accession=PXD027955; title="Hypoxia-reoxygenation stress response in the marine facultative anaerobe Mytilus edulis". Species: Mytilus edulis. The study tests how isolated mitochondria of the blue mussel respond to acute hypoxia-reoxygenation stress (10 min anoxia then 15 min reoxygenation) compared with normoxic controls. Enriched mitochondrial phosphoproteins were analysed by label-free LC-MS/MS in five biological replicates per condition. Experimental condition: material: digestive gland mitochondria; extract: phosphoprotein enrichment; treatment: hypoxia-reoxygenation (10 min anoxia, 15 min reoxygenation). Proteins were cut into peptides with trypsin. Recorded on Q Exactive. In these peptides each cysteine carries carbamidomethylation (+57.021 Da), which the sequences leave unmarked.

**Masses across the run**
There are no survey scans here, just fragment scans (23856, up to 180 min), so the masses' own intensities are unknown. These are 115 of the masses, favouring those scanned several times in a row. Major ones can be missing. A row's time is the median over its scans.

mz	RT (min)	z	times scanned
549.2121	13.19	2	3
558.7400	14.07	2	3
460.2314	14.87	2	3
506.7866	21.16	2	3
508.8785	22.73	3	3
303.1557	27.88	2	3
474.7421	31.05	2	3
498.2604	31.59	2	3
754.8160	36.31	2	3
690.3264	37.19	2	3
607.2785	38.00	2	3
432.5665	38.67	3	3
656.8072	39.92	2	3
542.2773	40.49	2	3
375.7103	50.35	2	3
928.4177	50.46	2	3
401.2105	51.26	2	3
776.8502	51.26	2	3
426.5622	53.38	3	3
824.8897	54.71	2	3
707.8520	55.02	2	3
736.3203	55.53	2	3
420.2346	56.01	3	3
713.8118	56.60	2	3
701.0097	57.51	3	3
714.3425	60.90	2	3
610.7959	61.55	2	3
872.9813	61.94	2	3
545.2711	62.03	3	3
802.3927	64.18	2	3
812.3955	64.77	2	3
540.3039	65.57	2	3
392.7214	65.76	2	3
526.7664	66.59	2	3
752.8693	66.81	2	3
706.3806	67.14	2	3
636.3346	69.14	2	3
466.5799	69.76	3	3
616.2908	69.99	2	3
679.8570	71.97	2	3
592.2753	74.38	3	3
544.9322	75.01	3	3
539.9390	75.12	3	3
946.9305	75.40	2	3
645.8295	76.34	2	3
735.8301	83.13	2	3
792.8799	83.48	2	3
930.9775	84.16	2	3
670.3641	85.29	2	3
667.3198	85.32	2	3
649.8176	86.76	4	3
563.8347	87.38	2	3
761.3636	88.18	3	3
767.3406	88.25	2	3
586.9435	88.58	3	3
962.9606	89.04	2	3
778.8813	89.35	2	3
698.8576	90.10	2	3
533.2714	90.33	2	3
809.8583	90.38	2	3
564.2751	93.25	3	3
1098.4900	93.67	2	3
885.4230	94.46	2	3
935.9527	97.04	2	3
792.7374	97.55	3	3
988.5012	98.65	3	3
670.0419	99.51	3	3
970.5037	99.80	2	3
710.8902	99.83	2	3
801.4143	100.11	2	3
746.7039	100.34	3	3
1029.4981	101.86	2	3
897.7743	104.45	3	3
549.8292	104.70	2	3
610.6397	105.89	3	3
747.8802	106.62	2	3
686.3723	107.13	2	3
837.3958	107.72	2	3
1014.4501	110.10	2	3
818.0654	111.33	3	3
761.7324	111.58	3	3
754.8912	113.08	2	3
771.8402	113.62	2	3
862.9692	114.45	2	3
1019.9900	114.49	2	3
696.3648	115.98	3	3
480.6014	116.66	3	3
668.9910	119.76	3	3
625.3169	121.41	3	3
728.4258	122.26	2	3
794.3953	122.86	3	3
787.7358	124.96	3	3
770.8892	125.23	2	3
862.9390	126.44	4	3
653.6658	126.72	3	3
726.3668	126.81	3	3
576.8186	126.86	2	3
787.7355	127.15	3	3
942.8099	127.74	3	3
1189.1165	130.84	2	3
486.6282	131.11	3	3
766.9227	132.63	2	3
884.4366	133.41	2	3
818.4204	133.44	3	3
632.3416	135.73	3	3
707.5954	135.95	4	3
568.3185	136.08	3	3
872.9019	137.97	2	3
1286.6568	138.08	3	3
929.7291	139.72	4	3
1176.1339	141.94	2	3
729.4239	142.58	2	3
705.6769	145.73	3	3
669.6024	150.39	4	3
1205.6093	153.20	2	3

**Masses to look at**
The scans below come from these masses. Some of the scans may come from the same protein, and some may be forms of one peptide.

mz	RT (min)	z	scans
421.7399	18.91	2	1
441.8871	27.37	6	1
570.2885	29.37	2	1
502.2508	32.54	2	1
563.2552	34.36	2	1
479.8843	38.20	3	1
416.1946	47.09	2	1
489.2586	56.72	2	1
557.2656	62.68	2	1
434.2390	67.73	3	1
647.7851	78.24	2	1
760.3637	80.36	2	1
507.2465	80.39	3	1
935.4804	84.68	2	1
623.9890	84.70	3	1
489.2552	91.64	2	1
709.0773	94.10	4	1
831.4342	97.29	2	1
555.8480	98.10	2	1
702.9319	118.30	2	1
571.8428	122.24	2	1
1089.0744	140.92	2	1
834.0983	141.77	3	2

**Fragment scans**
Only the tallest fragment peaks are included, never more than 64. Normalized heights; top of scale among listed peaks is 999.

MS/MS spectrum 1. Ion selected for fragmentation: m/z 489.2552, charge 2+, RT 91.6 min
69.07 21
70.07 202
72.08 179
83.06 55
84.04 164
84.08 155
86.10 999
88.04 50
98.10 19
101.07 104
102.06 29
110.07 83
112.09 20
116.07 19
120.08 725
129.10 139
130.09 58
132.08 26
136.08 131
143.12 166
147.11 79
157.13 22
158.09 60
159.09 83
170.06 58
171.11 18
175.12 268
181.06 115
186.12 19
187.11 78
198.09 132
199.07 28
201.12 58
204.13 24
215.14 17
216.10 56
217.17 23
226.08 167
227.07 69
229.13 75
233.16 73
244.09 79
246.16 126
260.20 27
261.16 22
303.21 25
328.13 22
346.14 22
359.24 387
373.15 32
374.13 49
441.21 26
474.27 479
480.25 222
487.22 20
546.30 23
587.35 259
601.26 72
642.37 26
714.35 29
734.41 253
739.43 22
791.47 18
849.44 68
Assigned peaks:
m/z 175.12: y1
m/z 246.16: y2
m/z 359.24: y3
m/z 474.27: y4
m/z 587.35: y5
m/z 734.41: y6
m/z 849.44: y7
m/z 244.09: b2
m/z 158.09: y1-NH3
m/z 229.13: y2-NH3
m/z 226.08: b2-H2O
m/z 227.07: b2-NH3
m/z 373.15: b3-H2O
m/z 374.13: b3-NH3
m/z 487.22: b4-NH3
m/z 601.26: b5-H2O
m/z 714.35: b6-H2O
m/z 101.07: a1
m/z 216.10: a2
m/z 480.25: precursor-H2O++
m/z 233.16: int(FL-CO)
m/z 261.16: int(FL)
m/z 84.04: imm(Q-NH3)
m/z 86.10: imm(L/I)
m/z 88.04: imm(D)
m/z 112.09: imm(R-NH3)
m/z 120.08: imm(F)
Leading candidate: QDFLDIAR
Confidence: 99%
Protein: Phospholipid-transporting ATPase (MEDL_46507, A0A8S3TTR2)

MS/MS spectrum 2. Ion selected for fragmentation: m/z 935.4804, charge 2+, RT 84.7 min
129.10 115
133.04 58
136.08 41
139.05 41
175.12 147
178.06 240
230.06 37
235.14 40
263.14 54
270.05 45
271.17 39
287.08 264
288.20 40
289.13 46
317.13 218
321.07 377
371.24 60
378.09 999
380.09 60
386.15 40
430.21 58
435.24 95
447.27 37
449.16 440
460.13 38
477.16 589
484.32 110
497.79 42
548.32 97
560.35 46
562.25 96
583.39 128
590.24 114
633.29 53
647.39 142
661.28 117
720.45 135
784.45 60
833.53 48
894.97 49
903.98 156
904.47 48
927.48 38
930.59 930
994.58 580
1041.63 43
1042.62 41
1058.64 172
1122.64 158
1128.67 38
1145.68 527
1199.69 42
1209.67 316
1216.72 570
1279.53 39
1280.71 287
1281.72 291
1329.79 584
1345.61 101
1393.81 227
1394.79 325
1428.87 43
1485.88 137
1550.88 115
Assigned peaks:
m/z 175.12: y1
m/z 288.20: y2
m/z 435.24: y3
m/z 548.32: y4
m/z 647.39: y5
m/z 784.45: y6
m/z 994.58: y8
m/z 497.79: y8++
m/z 1122.64: y9
m/z 1209.67: y10
m/z 1280.71: y11
m/z 1393.81: y12
m/z 321.07: b2
m/z 378.09: b3
m/z 477.16: b4
m/z 590.24: b5
m/z 661.28: b6
m/z 271.17: y2-NH3
m/z 371.24: y3-CH4SO
m/z 484.32: y4-CH4SO
m/z 583.39: y5-CH4SO
m/z 720.45: y6-CH4SO
m/z 833.53: y7-CH4SO
m/z 930.59: y8-CH4SO
m/z 1058.64: y9-CH4SO
m/z 1145.68: y10-CH4SO
m/z 1216.72: y11-CH4SO
m/z 1329.79: y12-CH4SO
m/z 1428.87: y13-CH4SO
m/z 1485.88: y14-CH4SO
m/z 133.04: a1
m/z 449.16: a4
m/z 562.25: a5
m/z 633.29: a6
m/z 317.13: int(CGV)
m/z 430.21: int(CGVL)
m/z 447.27: int(PLHV)
m/z 560.35: int(PLHVI)
Leading candidate: CCGVLASQPLHVIM(ox)IR
Confidence: 99%
Protein: MTCH (MEDL_12121, A0A8S3QQS7)

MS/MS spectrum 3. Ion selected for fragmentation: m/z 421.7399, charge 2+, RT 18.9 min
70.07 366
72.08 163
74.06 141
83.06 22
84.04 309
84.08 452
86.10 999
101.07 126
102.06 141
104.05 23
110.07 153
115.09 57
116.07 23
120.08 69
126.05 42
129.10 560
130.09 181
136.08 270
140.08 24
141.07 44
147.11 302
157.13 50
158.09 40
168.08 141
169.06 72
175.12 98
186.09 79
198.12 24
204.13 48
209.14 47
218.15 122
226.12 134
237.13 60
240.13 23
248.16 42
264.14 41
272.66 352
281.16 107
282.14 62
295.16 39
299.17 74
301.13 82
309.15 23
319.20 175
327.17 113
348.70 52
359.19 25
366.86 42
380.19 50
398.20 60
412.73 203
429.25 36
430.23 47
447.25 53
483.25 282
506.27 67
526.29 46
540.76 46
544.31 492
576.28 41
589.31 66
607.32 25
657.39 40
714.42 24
Assigned peaks:
m/z 147.11: y1
m/z 218.15: y2
m/z 319.20: y3
m/z 447.25: y4
m/z 544.31: y5
m/z 272.66: y5++
m/z 657.39: y6
m/z 714.42: y7
m/z 186.09: b2
m/z 299.17: b3
m/z 129.10: y1-H2O
m/z 130.09: y1-NH3
m/z 429.25: y4-H2O
m/z 430.23: y4-NH3
m/z 526.29: y5-H2O
m/z 264.14: y5-NH3++
m/z 168.08: b2-H2O
m/z 169.06: b2-NH3
m/z 281.16: b3-H2O
m/z 282.14: b3-NH3
m/z 506.27: b5-H2O
m/z 607.32: b6-H2O
m/z 101.07: a1
m/z 158.09: a2
m/z 412.73: precursor-H2O++
m/z 198.12: int(PQ-CO)
m/z 226.12: int(PQ)
m/z 309.15: int(PQT-H2O)
m/z 327.17: int(PQT)
m/z 398.20: int(PQTA)
m/z 70.07: imm(P)
m/z 74.06: imm(T)
m/z 84.04: imm(Q-NH3)
m/z 84.08: imm(K-NH3)
m/z 86.10: imm(L/I)
Leading candidate: QGLPQTAK
Confidence: 99%
Protein: Phospholipid-transporting ATPase (MEDL_46507, A0A8S3TTR2)

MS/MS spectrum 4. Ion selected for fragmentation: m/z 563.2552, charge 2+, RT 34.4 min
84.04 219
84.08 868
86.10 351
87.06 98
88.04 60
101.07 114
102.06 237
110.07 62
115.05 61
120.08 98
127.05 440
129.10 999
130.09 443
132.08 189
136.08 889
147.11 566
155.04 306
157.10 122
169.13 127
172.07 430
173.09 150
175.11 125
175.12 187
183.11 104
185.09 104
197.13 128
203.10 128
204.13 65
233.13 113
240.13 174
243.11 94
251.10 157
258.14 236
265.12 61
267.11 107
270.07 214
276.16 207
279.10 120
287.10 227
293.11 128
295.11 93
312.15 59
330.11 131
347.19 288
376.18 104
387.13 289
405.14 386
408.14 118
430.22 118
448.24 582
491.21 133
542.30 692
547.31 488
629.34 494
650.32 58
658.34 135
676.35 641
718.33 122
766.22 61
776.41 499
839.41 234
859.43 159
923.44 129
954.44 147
Assigned peaks:
m/z 147.11: y1
m/z 276.16: y2
m/z 347.19: y3
m/z 448.24: y4
m/z 547.31: y5
m/z 676.35: y6
m/z 839.41: y7
m/z 954.44: y8
m/z 172.07: b2
m/z 287.10: b3
m/z 129.10: y1-H2O
m/z 130.09: y1-NH3
m/z 258.14: y2-H2O
m/z 658.34: y6-H2O
m/z 155.04: b2-NH3
m/z 270.07: b3-NH3
m/z 408.14: int(DYE)
m/z 84.04: imm(E-H2O)
m/z 84.08: imm(K-NH3)
m/z 87.06: imm(N)
m/z 88.04: imm(D)
m/z 102.06: imm(E)
m/z 136.08: imm(Y)
Leading candidate: GNDYEVTAEK
Confidence: 99%
Protein: Nodal modulator 3,Nodal modulator 1,Nodal modulator 2 (MEDL_1484, A0A8S3PQE1)

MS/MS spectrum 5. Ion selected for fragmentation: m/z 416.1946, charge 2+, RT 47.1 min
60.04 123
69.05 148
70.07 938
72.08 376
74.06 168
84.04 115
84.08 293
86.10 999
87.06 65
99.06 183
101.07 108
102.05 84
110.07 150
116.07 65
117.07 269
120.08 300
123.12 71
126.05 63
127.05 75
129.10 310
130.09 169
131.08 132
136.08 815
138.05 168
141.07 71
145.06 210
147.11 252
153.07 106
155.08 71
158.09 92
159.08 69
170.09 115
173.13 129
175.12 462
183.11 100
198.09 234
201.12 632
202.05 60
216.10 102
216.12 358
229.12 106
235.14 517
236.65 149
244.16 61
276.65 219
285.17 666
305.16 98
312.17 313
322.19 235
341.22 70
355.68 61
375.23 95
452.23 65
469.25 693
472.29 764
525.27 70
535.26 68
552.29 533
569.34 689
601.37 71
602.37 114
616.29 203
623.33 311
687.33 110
Assigned peaks:
m/z 175.12: y1
m/z 322.19: y2
m/z 469.25: y3
m/z 616.29: y4
m/z 687.33: y5
m/z 145.06: b2
m/z 216.10: b3
m/z 158.09: y1-NH3
m/z 305.16: y2-NH3
m/z 452.23: y3-NH3
m/z 552.29: y4-CH4SO
m/z 623.33: y5-CH4SO
m/z 127.05: b2-H2O
m/z 198.09: b3-H2O
m/z 117.07: a2
m/z 60.04: imm(S)
m/z 120.08: imm(F)
Leading candidate: GSAM(ox)FFR
Confidence: 99%
Protein: MTCH (MEDL_12121, A0A8S3QQS7)

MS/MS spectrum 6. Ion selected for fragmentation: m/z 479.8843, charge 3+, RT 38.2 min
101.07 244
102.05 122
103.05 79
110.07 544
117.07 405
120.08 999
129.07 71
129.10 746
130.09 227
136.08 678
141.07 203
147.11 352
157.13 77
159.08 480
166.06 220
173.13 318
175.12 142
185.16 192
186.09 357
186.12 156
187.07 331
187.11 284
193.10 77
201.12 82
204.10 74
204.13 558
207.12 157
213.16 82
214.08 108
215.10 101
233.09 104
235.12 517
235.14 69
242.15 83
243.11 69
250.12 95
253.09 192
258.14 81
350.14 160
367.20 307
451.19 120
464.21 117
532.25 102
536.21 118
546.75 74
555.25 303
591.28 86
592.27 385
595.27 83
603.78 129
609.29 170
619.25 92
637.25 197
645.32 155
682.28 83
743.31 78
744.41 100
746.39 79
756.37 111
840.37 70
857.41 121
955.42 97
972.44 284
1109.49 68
Assigned peaks: none
Leading candidate: unknown

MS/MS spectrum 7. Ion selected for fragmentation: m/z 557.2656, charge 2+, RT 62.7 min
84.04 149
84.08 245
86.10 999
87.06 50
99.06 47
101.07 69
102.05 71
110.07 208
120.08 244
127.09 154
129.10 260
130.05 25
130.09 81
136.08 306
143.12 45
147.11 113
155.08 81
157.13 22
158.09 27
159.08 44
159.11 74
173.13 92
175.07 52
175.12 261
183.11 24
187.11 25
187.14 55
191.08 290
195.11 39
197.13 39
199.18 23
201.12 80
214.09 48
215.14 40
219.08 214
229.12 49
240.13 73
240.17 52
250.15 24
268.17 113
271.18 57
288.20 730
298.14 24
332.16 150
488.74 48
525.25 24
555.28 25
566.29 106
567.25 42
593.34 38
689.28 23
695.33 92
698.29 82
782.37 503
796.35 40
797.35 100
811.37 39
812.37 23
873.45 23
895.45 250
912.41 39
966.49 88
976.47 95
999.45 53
Assigned peaks:
m/z 175.12: y1
m/z 288.20: y2
m/z 566.29: y4
m/z 695.33: y5
m/z 782.37: y6
m/z 895.45: y7
m/z 966.49: y8
m/z 219.08: b2
m/z 332.16: b3
m/z 158.09: y1-NH3
m/z 271.18: y2-NH3
m/z 155.08: b2-CH4SO
m/z 268.17: b3-CH4SO
m/z 191.08: a2
m/z 229.12: int(DI)
m/z 84.04: imm(E-H2O)
m/z 86.10: imm(L/I)
m/z 102.05: imm(E)
m/z 136.08: imm(Y)
Leading candidate: M(ox)ALSEYDIR
Confidence: 99%
Protein: Transmembrane 9 superfamily member (MEDL_6781, A0A8S3QA49)
Likely also present: ISTIMNYDR, 2+, precursor 556.77. Ions: b2 201.12, y4 567.25, y5 698.29, y6 811.37, y8 999.45

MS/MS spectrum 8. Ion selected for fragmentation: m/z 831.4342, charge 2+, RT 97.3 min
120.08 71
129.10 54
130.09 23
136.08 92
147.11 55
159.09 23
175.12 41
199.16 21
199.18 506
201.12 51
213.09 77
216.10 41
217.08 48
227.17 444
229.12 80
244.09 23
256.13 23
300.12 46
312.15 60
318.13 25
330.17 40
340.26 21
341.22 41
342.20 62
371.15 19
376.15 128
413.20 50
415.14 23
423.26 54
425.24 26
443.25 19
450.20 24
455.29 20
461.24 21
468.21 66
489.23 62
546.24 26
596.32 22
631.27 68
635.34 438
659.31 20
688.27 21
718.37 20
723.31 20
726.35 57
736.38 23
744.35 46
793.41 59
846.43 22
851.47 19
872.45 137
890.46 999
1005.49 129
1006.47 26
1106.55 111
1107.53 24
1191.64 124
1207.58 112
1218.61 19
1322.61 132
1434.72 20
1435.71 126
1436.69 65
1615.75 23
Assigned peaks:
m/z 147.11: y1
m/z 423.26: y3
m/z 635.34: y5
m/z 736.38: y6
m/z 793.41: y7
m/z 890.46: y8
m/z 1005.49: y9
m/z 1106.55: y10
m/z 1207.58: y11
m/z 1322.61: y12
m/z 1435.71: y13
m/z 227.17: b2
m/z 340.26: b3
m/z 455.29: b4
m/z 129.10: y1-H2O
m/z 130.09: y1-NH3
m/z 718.37: y6-H2O
m/z 872.45: y8-H2O
m/z 199.18: a2
m/z 201.12: int(LD-CO)
m/z 213.09: int(DP)
m/z 217.08: int(DT)
m/z 229.12: int(LD)
m/z 256.13: int(PGT)
m/z 300.12: int(DTT-H2O)
m/z 312.15: int(LDT-H2O)
m/z 318.13: int(DTT)
m/z 330.17: int(LDT)
m/z 342.20: int(LLD)
m/z 371.15: int(TDPG)
m/z 376.15: int(PDY)
m/z 443.25: int(LLDT)
m/z 468.21: int(PGTPD)
m/z 489.23: int(PDYI)
m/z 631.27: int(PGTPDY)
m/z 136.08: imm(Y)
Leading candidate: ILLDTTDPGTPDYIK
Confidence: 99%
Protein: LACTB2 (MEDL_51261, A0A8S3U0L6)

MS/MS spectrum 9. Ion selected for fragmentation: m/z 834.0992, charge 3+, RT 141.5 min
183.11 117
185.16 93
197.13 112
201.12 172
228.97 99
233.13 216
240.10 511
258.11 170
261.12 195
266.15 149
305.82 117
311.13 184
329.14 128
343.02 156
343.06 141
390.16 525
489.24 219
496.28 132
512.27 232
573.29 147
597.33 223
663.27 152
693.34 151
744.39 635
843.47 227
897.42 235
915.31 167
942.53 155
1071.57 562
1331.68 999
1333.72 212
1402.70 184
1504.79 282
Assigned peaks:
m/z 496.28: y4
m/z 597.33: y5
m/z 744.39: y6
m/z 843.47: y7
m/z 942.53: y8
m/z 1071.57: y9
m/z 1331.68: y11
m/z 1402.70: y12
m/z 258.11: b2
m/z 897.42: b9
m/z 693.34: y12-NH3++
m/z 240.10: b2-H2O
m/z 311.13: b3-H2O
m/z 183.11: int(SL-H2O)
m/z 197.13: int(PV)
m/z 201.12: int(SL)
m/z 233.13: int(PY-CO)
m/z 261.12: int(PY)
m/z 390.16: int(PYE)
m/z 489.24: int(PYEV)
m/z 512.27: int(PVSLD)
Leading candidate: EQAPVSLDGVTAPYEVVFTYSVK selected as M+1
Confidence: 90%
Protein: Transmembrane 9 superfamily member (MEDL_6781, A0A8S3QA49)

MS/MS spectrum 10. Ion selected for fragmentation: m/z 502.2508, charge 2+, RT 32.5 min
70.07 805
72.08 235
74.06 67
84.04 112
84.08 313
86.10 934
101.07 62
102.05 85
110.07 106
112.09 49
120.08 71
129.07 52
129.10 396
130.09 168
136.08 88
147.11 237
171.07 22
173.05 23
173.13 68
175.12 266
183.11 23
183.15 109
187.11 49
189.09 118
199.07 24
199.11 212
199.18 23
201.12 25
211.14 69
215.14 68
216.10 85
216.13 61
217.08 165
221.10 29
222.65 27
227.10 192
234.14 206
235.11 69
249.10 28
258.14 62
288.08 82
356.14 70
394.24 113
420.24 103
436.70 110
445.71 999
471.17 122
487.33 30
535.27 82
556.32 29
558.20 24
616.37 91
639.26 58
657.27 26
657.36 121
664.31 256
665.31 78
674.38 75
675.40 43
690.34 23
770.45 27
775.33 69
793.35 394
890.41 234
Assigned peaks:
m/z 147.11: y1
m/z 234.14: y2
m/z 420.24: y4
m/z 535.27: y5
m/z 664.31: y6
m/z 793.35: y7
m/z 890.41: y8
m/z 445.71: y8++
m/z 211.14: b2
m/z 129.10: y1-H2O
m/z 130.09: y1-NH3
m/z 216.13: y2-H2O
m/z 436.70: y8-H2O++
m/z 183.15: a2
m/z 187.11: int(SV)
m/z 199.11: int(PE-CO)
m/z 227.10: int(PE)
m/z 356.14: int(PEE)
m/z 471.17: int(PEED)
m/z 558.20: int(PEEDS)
m/z 657.27: int(PEEDSV)
m/z 70.07: imm(P)
m/z 72.08: imm(V)
m/z 84.04: imm(E-H2O)
m/z 84.08: imm(K-NH3)
m/z 86.10: imm(L/I)
m/z 102.05: imm(E)
Leading candidate: LPEEDSVSK
Confidence: 99%
Protein: SHC-transforming protein 3,SHC-transforming protein 2,SHC-transforming protein 1,SHC-transforming protein 4 (MEDL_68970, A0A8S3VJ02)

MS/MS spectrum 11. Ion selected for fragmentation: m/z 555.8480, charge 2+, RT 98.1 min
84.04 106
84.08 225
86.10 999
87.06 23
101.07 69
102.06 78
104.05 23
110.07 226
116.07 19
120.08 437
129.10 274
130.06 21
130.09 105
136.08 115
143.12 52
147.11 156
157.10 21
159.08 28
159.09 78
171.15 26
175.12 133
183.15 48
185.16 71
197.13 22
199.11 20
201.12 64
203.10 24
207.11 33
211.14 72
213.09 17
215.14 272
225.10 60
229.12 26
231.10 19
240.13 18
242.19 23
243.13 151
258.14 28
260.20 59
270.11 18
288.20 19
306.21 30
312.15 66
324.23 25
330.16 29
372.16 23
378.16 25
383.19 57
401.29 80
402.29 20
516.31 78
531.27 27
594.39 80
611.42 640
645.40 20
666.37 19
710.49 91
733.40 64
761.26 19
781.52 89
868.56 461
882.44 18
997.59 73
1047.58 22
Assigned peaks:
m/z 175.12: y1
m/z 288.20: y2
m/z 401.29: y3
m/z 611.42: y5
m/z 306.21: y5++
m/z 710.49: y6
m/z 781.52: y7
m/z 868.56: y8
m/z 997.59: y9
m/z 243.13: b2
m/z 330.16: b3
m/z 594.39: y5-NH3
m/z 312.15: b3-H2O
m/z 383.19: b4-H2O
m/z 215.14: a2
m/z 159.08: int(SA)
m/z 183.15: int(PL-CO)
m/z 197.13: int(VP)
m/z 211.14: int(PL)
m/z 240.13: int(SAV-H2O)
m/z 258.14: int(SAV)
m/z 324.23: int(PLL)
m/z 84.04: imm(E-H2O)
m/z 86.10: imm(L/I)
m/z 102.06: imm(E)
Leading candidate: LESAVPLLLR
Confidence: 99%
Protein: Ribose-phosphate pyrophosphokinase 3, chloroplastic,Ribose-phosphate pyrophosphokinase 4,Ribose-phosphate pyrophosphokinase 3, mitochondrial (MEDL_38004, A0A8S3STC7)

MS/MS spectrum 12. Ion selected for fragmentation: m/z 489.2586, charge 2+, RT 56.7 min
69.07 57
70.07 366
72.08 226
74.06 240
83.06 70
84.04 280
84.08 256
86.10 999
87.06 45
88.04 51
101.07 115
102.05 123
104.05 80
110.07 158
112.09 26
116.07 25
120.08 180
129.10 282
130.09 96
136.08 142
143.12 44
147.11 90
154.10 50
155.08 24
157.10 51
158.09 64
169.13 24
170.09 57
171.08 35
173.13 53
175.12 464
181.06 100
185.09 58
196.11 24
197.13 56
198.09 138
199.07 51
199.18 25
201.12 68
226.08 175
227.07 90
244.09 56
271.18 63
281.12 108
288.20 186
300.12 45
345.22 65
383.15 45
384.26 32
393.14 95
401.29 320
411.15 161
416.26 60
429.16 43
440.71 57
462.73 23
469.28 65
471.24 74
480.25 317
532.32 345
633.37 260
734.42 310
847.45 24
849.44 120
Assigned peaks:
m/z 175.12: y1
m/z 288.20: y2
m/z 401.29: y3
m/z 532.32: y4
m/z 633.37: y5
m/z 734.42: y6
m/z 849.44: y7
m/z 244.09: b2
m/z 158.09: y1-NH3
m/z 271.18: y2-NH3
m/z 384.26: y3-NH3
m/z 226.08: b2-H2O
m/z 227.07: b2-NH3
m/z 429.16: b4-NH3
m/z 101.07: a1
m/z 480.25: precursor-H2O++
m/z 74.06: imm(T)
m/z 84.04: imm(Q-NH3)
m/z 86.10: imm(L/I)
m/z 88.04: imm(D)
m/z 104.05: imm(M)
m/z 112.09: imm(R-NH3)
Leading candidate: QDTTMLIR
Confidence: 99%
Protein: BLNK (MEDL_15375, A0A8S3R6I0)

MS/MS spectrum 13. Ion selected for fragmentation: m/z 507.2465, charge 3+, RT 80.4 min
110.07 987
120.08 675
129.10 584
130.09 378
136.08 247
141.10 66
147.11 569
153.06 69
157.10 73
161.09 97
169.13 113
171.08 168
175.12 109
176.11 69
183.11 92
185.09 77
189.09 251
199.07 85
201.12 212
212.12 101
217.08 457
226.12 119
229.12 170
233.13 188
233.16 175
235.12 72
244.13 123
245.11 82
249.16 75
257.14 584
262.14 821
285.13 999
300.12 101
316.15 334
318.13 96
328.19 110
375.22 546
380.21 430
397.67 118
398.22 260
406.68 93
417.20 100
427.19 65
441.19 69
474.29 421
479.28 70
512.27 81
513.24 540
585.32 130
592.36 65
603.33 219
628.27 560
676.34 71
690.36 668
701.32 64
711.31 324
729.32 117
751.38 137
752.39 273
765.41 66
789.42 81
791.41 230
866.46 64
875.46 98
Assigned peaks:
m/z 147.11: y1
m/z 262.14: y2
m/z 375.22: y3
m/z 474.29: y4
m/z 603.33: y5
m/z 690.36: y6
m/z 791.41: y7
m/z 285.13: b2
m/z 398.22: b3
m/z 513.24: b4
m/z 628.27: b5
m/z 729.32: b6
m/z 129.10: y1-H2O
m/z 130.09: y1-NH3
m/z 244.13: y2-H2O
m/z 245.11: y2-NH3
m/z 585.32: y5-H2O
m/z 380.21: b3-H2O
m/z 711.31: b6-H2O
m/z 406.68: b7-H2O++
m/z 257.14: a2
m/z 701.32: a6
m/z 161.09: int(TS-CO)
m/z 171.08: int(TS-H2O)
m/z 189.09: int(TS)
m/z 199.07: int(DT-H2O)
m/z 201.12: int(ID-CO)
m/z 217.08: int(DT)
m/z 229.12: int(ID)
m/z 300.12: int(DTT-H2O)
m/z 316.15: int(SEV)
m/z 318.13: int(DTT)
m/z 328.19: int(VLD)
m/z 417.20: int(TSEV)
m/z 110.07: imm(H)
m/z 120.08: imm(F)
Leading candidate: HFIDDTTSEVLDK
Confidence: 99%
Protein: Tumor necrosis factor alpha-induced protein 8-like protein (MEDL_10306, A0A8S3QJA0)

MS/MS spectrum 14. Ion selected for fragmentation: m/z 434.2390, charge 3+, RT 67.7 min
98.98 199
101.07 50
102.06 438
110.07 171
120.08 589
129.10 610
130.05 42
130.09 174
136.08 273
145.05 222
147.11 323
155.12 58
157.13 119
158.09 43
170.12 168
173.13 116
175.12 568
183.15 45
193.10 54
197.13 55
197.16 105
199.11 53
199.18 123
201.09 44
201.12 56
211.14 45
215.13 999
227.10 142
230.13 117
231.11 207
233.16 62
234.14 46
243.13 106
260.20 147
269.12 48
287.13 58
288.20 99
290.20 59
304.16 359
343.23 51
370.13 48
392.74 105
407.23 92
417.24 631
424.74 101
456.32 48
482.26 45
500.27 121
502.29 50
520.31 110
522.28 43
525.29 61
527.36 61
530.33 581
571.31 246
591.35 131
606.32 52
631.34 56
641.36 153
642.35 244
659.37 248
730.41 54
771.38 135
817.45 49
Assigned peaks:
m/z 175.12: y1
m/z 304.16: y2
m/z 417.24: y3
m/z 530.33: y4
m/z 659.37: y5
m/z 730.41: y6
m/z 500.27: b4
m/z 571.31: b5
m/z 642.35: b6
m/z 771.38: b7
m/z 158.09: y1-NH3
m/z 287.13: y2-NH3
m/z 641.36: y5-H2O
m/z 482.26: b4-H2O
m/z 343.23: a3
m/z 102.06: imm(E)
Leading candidate: KLEEAAELIER
Confidence: 90%
Protein: Phospholipid-transporting ATPase (MEDL_46507, A0A8S3TTR2)

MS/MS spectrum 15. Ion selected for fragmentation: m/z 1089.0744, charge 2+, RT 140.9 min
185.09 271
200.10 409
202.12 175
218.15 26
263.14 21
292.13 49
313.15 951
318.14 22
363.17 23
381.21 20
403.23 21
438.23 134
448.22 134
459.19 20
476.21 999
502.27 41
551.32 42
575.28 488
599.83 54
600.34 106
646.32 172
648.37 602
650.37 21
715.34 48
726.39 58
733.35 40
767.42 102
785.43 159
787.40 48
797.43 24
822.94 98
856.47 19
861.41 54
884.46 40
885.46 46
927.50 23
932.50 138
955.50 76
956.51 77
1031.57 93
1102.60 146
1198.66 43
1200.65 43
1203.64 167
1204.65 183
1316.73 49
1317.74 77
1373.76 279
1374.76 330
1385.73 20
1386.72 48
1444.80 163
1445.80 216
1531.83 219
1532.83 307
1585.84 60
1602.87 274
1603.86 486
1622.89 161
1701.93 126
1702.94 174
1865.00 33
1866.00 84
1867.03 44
Assigned peaks:
m/z 218.15: y2
m/z 381.21: y3
m/z 438.23: y4
m/z 551.32: y5
m/z 648.37: y6
m/z 785.43: y7
m/z 932.50: y8
m/z 1031.57: y9
m/z 1102.60: y10
m/z 1203.64: y11
m/z 1316.73: y12
m/z 1373.76: y13
m/z 1444.80: y14
m/z 1531.83: y15
m/z 1602.87: y16
m/z 1701.93: y17
m/z 1865.00: y18
m/z 185.09: b2
m/z 313.15: b3
m/z 476.21: b4
m/z 575.28: b5
m/z 646.32: b6
m/z 733.35: b7
m/z 861.41: b9
m/z 1585.84: y16-NH3
m/z 459.19: b4-NH3
m/z 715.34: b7-H2O
m/z 448.22: a4
m/z 200.10: int(AQ)
m/z 263.14: int(YV)
m/z 292.13: int(QY)
m/z 363.17: int(AQY)
m/z 502.27: int(PIGYA)
m/z 1204.65: y11 isotope
m/z 1374.76: y13 isotope
m/z 1445.80: y14 isotope
m/z 1532.83: y15 isotope
m/z 1603.86: y16 isotope
m/z 1702.94: y17 isotope
Leading candidate: (ac)-AAQYVASAGLTAVFHPIGYAK
Confidence: 99%
Protein: MTCH (MEDL_12121, A0A8S3QQS7)

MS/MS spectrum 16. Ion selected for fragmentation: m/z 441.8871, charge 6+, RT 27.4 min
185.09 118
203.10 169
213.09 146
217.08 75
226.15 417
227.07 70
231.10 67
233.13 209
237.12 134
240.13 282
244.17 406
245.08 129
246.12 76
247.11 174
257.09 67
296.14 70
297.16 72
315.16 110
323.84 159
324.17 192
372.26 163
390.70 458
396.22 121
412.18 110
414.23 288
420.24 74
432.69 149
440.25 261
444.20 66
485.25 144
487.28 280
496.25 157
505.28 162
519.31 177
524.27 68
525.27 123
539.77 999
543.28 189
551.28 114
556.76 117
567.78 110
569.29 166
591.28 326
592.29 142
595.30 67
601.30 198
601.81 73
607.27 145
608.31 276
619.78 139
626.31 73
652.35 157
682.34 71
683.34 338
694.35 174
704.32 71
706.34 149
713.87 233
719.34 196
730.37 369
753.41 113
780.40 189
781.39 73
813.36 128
Assigned peaks: none
Leading candidate: no peptide assigned

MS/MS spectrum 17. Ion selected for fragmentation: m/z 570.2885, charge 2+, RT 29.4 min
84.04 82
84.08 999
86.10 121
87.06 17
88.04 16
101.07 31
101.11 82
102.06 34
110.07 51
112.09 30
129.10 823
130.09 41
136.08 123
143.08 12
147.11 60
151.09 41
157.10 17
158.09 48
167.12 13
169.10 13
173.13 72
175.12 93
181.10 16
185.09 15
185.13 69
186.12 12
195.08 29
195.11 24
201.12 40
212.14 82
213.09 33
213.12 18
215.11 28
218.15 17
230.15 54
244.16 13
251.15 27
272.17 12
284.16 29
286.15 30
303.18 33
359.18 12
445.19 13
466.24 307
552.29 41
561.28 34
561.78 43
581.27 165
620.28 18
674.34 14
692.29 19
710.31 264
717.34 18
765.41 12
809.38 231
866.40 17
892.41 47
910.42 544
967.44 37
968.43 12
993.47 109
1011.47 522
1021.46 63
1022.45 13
Assigned peaks:
m/z 175.12: y1
m/z 303.18: y3
m/z 466.24: y4
m/z 581.27: y5
m/z 710.31: y6
m/z 809.38: y7
m/z 910.42: y8
m/z 1011.47: y9
m/z 230.15: b2
m/z 674.34: b6
m/z 158.09: y1-NH3
m/z 215.11: y2-NH3
m/z 286.15: y3-NH3
m/z 892.41: y8-H2O
m/z 993.47: y9-H2O
m/z 212.14: b2-H2O
m/z 213.12: b2-NH3
m/z 101.11: a1
m/z 561.28: precursor-H2O++
m/z 561.78: precursor-NH3++
m/z 173.13: int(TV-CO)
m/z 201.12: int(TV)
m/z 445.19: int(TVED)
m/z 84.04: imm(E-H2O)
m/z 84.08: imm(K-NH3)
m/z 88.04: imm(D)
m/z 102.06: imm(E)
m/z 112.09: imm(R-NH3)
m/z 136.08: imm(Y)
Leading candidate: KTTVEDYAGR
Confidence: 99%
Protein: Protein quiver (MEDL_61904, A0A8S3UVL6)

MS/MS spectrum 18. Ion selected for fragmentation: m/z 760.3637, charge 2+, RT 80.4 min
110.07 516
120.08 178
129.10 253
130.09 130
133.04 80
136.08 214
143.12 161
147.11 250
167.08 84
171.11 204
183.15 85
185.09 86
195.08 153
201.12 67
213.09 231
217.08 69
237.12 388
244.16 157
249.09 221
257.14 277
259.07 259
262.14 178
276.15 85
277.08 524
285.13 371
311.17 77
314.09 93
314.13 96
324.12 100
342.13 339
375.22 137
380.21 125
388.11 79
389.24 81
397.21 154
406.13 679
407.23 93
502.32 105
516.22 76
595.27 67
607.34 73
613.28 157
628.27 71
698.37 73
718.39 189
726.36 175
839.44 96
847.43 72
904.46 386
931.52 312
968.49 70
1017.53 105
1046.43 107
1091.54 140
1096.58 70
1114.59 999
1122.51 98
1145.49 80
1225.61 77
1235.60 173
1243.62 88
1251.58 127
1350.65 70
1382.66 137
Same neutral mass as scan 13, in a different charge state and at about the same time. Recurring here: that scan's b2, b5, y1, y2 and y3.
Assigned peaks:
m/z 147.11: y1
m/z 262.14: y2
m/z 375.22: y3
m/z 1122.51: y10
m/z 1235.60: y11
m/z 1382.66: y12
m/z 285.13: b2
m/z 628.27: b5
m/z 1046.43: b9
m/z 129.10: y1-H2O
m/z 130.09: y1-NH3
m/z 380.21: b3-H2O
m/z 257.14: a2
m/z 110.07: imm(H)
m/z 120.08: imm(F)
Leading candidate: HFIDDTTSEVLDK
Confidence: 98%
Protein: Tumor necrosis factor alpha-induced protein 8-like protein (MEDL_10306, A0A8S3QJA0)
Likely also present: M(ox)EEPLGETDLIEK, 2+, precursor 760.36. Ions: y2 276.15, b2 277.08, y3 389.24, b3 406.13, y4 502.32, y6 718.39, y7 847.43, y8 904.46, y10 1114.59

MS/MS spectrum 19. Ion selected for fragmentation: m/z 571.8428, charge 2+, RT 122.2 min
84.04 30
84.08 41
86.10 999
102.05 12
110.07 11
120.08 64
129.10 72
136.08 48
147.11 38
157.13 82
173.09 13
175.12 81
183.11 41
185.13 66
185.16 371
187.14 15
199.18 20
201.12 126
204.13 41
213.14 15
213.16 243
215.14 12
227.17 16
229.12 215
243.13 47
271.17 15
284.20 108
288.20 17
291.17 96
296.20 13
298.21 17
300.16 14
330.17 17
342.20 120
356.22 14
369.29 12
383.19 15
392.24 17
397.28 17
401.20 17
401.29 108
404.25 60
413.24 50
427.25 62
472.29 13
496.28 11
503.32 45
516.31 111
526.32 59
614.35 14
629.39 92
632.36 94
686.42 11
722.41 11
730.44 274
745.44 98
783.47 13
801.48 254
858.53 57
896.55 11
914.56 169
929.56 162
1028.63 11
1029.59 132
Assigned peaks:
m/z 175.12: y1
m/z 288.20: y2
m/z 401.29: y3
m/z 516.31: y4
m/z 629.39: y5
m/z 730.44: y6
m/z 801.48: y7
m/z 914.56: y8
m/z 1029.59: y9
m/z 229.12: b2
m/z 342.20: b3
m/z 413.24: b4
m/z 271.17: y2-NH3
m/z 783.47: y7-H2O
m/z 392.24: y7-H2O++
m/z 896.55: y8-H2O
m/z 496.28: b5-H2O
m/z 201.12: a2
m/z 157.13: int(LA-CO)
m/z 173.09: int(AT)
m/z 185.13: int(LA)
m/z 187.14: int(TI-CO)
m/z 199.18: int(IL-CO)
m/z 215.14: int(TI)
m/z 227.17: int(IL)
m/z 300.16: int(DLA)
m/z 330.17: int(TID)
m/z 401.20: int(DLAT)
m/z 86.10: imm(L/I)
Leading candidate: IDLATIDILR
Confidence: 99%
Protein: Uncharacterized protein (MEDL_67224, A0A8S3VPH3)

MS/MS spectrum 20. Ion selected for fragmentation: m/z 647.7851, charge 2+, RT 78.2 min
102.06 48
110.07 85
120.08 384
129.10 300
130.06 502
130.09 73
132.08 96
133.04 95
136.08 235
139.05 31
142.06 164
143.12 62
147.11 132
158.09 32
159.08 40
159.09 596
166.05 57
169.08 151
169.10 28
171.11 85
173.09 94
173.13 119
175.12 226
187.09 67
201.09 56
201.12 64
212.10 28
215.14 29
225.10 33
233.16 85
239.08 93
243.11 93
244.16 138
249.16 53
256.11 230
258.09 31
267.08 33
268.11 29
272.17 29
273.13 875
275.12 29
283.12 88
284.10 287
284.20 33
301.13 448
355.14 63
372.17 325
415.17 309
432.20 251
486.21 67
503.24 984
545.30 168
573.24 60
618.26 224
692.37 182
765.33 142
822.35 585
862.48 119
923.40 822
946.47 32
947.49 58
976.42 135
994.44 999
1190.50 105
Assigned peaks:
m/z 175.12: y1
m/z 432.20: y3
m/z 503.24: y4
m/z 618.26: y5
m/z 765.33: y6
m/z 822.35: y7
m/z 923.40: y8
m/z 994.44: y9
m/z 301.13: b2
m/z 372.17: b3
m/z 158.09: y1-NH3
m/z 415.17: y3-NH3
m/z 486.21: y4-NH3
m/z 976.42: y9-H2O
m/z 283.12: b2-H2O
m/z 284.10: b2-NH3
m/z 355.14: b3-NH3
m/z 273.13: a2
m/z 159.08: int(TG)
m/z 169.10: int(AP)
m/z 173.09: int(AT)
m/z 258.09: int(PC)
m/z 120.08: imm(F)
m/z 133.04: imm(C(cam))
m/z 159.09: imm(W)
Leading candidate: NWATGFDAPCR
Confidence: 99%
Protein: Transmembrane 9 superfamily member (MEDL_6781, A0A8S3QA49)

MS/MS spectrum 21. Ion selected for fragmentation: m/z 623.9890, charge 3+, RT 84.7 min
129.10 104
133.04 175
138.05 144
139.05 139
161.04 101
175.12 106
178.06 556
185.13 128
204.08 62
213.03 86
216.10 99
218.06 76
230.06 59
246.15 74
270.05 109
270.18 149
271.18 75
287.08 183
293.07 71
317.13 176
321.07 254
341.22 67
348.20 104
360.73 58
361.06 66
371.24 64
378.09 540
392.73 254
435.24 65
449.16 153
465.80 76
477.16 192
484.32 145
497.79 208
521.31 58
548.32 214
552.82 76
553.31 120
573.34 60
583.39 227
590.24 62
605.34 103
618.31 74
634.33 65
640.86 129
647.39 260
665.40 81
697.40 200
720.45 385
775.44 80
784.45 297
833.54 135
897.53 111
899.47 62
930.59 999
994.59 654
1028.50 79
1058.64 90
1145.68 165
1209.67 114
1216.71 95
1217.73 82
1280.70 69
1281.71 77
Same neutral mass as scan 2, at another charge and at about the same time. The peaks in common include scan 2's y3, y4, y5, y6, y8, y8++, y10 and y11.
Assigned peaks:
m/z 175.12: y1
m/z 435.24: y3
m/z 548.32: y4
m/z 647.39: y5
m/z 784.45: y6
m/z 392.73: y6++
m/z 897.53: y7
m/z 994.59: y8
m/z 497.79: y8++
m/z 1209.67: y10
m/z 605.34: y10++
m/z 1280.70: y11
m/z 640.86: y11++
m/z 697.40: y12++
m/z 775.44: y14++
m/z 321.07: b2
m/z 378.09: b3
m/z 477.16: b4
m/z 590.24: b5
m/z 271.18: y2-NH3
m/z 371.24: y3-CH4SO
m/z 484.32: y4-CH4SO
m/z 583.39: y5-CH4SO
m/z 720.45: y6-CH4SO
m/z 360.73: y6-CH4SO++
m/z 833.54: y7-CH4SO
m/z 930.59: y8-CH4SO
m/z 465.80: y8-CH4SO++
m/z 1058.64: y9-CH4SO
m/z 553.31: y9-NH3++
m/z 1145.68: y10-CH4SO
m/z 573.34: y10-CH4SO++
m/z 1216.71: y11-CH4SO
m/z 665.40: y12-CH4SO++
m/z 133.04: a1
m/z 293.07: a2
m/z 449.16: a4
m/z 618.31: precursor-NH3+++
m/z 185.13: int(LA)
m/z 216.10: int(SQ)
m/z 218.06: int(CG)
m/z 270.18: int(GVL)
m/z 317.13: int(CGV)
m/z 341.22: int(GVLA)
m/z 348.20: int(PLH)
m/z 1281.71: y11 isotope
Leading candidate: CCGVLASQPLHVIM(ox)IR
Confidence: 99%
Protein: MTCH (MEDL_12121, A0A8S3QQS7)

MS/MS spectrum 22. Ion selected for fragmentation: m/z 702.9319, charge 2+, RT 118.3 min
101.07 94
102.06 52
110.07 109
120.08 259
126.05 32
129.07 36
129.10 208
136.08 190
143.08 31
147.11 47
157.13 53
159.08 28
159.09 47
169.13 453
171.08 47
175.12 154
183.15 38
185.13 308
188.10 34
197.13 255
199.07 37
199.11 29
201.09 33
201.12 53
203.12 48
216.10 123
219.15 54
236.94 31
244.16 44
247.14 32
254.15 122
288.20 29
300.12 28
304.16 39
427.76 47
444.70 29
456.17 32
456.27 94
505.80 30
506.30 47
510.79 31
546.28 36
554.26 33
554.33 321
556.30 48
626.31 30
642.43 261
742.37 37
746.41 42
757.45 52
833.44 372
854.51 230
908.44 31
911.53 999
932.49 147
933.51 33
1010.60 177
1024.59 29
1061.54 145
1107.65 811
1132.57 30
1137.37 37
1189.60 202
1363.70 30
Assigned peaks:
m/z 175.12: y1
m/z 288.20: y2
m/z 642.43: y5
m/z 757.45: y6
m/z 854.51: y7
m/z 427.76: y7++
m/z 911.53: y8
m/z 456.27: y8++
m/z 1010.60: y9
m/z 505.80: y9++
m/z 1107.65: y10
m/z 554.33: y10++
m/z 185.13: b2
m/z 157.13: a2
m/z 169.13: int(PV-CO)
m/z 197.13: int(PV)
m/z 254.15: int(PVG)
m/z 101.07: imm(Q)
Leading candidate: LAIPVGPDQLLLR
Confidence: 99%
Protein: Phospholipid-transporting ATPase (MEDL_46507, A0A8S3TTR2)

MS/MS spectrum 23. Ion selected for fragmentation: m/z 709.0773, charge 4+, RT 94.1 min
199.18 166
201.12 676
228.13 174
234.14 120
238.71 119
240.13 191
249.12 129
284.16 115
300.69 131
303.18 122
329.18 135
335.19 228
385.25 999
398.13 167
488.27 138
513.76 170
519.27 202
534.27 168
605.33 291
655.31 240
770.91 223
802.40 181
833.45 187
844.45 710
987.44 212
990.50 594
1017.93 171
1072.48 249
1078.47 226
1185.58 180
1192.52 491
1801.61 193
Assigned peaks: none
Leading candidate: none found

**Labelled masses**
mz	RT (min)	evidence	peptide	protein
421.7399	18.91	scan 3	QGLPQTAK	Phospholipid-transporting ATPase (A0A8S3TTR2)
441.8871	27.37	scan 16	unknown	-
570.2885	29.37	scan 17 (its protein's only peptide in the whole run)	KTTVEDYAGR	Protein quiver (A0A8S3UVL6) (rests on one peptide)
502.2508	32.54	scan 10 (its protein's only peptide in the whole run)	LPEEDSVSK	SHC-transforming protein 3,SHC-transforming protein 2,SHC-transforming protein 1,SHC-transforming protein 4 (A0A8S3VJ02) (rests on one peptide)
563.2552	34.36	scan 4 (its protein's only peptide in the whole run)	GNDYEVTAEK	Nodal modulator 3,Nodal modulator 1,Nodal modulator 2 (A0A8S3PQE1) (rests on one peptide)
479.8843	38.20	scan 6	unknown	-
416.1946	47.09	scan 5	GSAM(ox)FFR	MTCH (A0A8S3QQS7)
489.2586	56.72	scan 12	QDTTMLIR	BLNK (A0A8S3R6I0)
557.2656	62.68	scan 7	M(ox)ALSEYDIR	Transmembrane 9 superfamily member (A0A8S3QA49)
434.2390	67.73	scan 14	KLEEAAELIER	Phospholipid-transporting ATPase (A0A8S3TTR2)
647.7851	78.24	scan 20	NWATGFDAPCR	Transmembrane 9 superfamily member (A0A8S3QA49)
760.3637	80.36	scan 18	HFIDDTTSEVLDK	Tumor necrosis factor alpha-induced protein 8-like protein (A0A8S3QJA0)
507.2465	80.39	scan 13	HFIDDTTSEVLDK	Tumor necrosis factor alpha-induced protein 8-like protein (A0A8S3QJA0)
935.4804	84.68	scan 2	CCGVLASQPLHVIM(ox)IR	MTCH (A0A8S3QQS7)
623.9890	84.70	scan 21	CCGVLASQPLHVIM(ox)IR	MTCH (A0A8S3QQS7)
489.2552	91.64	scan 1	QDFLDIAR	Phospholipid-transporting ATPase (A0A8S3TTR2)
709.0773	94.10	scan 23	unknown	-
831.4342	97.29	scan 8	ILLDTTDPGTPDYIK	LACTB2 (A0A8S3U0L6)
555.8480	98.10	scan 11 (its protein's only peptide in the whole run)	LESAVPLLLR	Ribose-phosphate pyrophosphokinase 3, chloroplastic,Ribose-phosphate pyrophosphokinase 4,Ribose-phosphate pyrophosphokinase 3, mitochondrial (A0A8S3STC7) (rests on one peptide)
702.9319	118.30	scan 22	LAIPVGPDQLLLR	Phospholipid-transporting ATPase (A0A8S3TTR2)
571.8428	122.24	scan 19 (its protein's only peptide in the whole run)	IDLATIDILR	Uncharacterized protein (A0A8S3VPH3) (rests on one peptide)
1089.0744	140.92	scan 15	(ac)-AAQYVASAGLTAVFHPIGYAK	MTCH (A0A8S3QQS7)
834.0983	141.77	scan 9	EQAPVSLDGVTAPYEVVFTYSVK selected as M+1	Transmembrane 9 superfamily member (A0A8S3QA49)

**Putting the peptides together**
- Scans 1, 3, 14 and 22: 4 peptides of Phospholipid-transporting ATPase (MEDL_46507, A0A8S3TTR2). These scans cover residues 201-208, 244-256, 603-613 and 723-730 of its 1143 residues.
- Scans 2, 5, 15 and 21: 3 peptides of MTCH (MEDL_12121, A0A8S3QQS7). These scans cover residues 2-22, 132-147 and 276-282 of its 303 residues.
- Scans 7, 9 and 20: 3 peptides of Transmembrane 9 superfamily member (MEDL_6781, A0A8S3QA49). These scans cover residues 73-81, 168-190 and 393-403 of its 563 residues.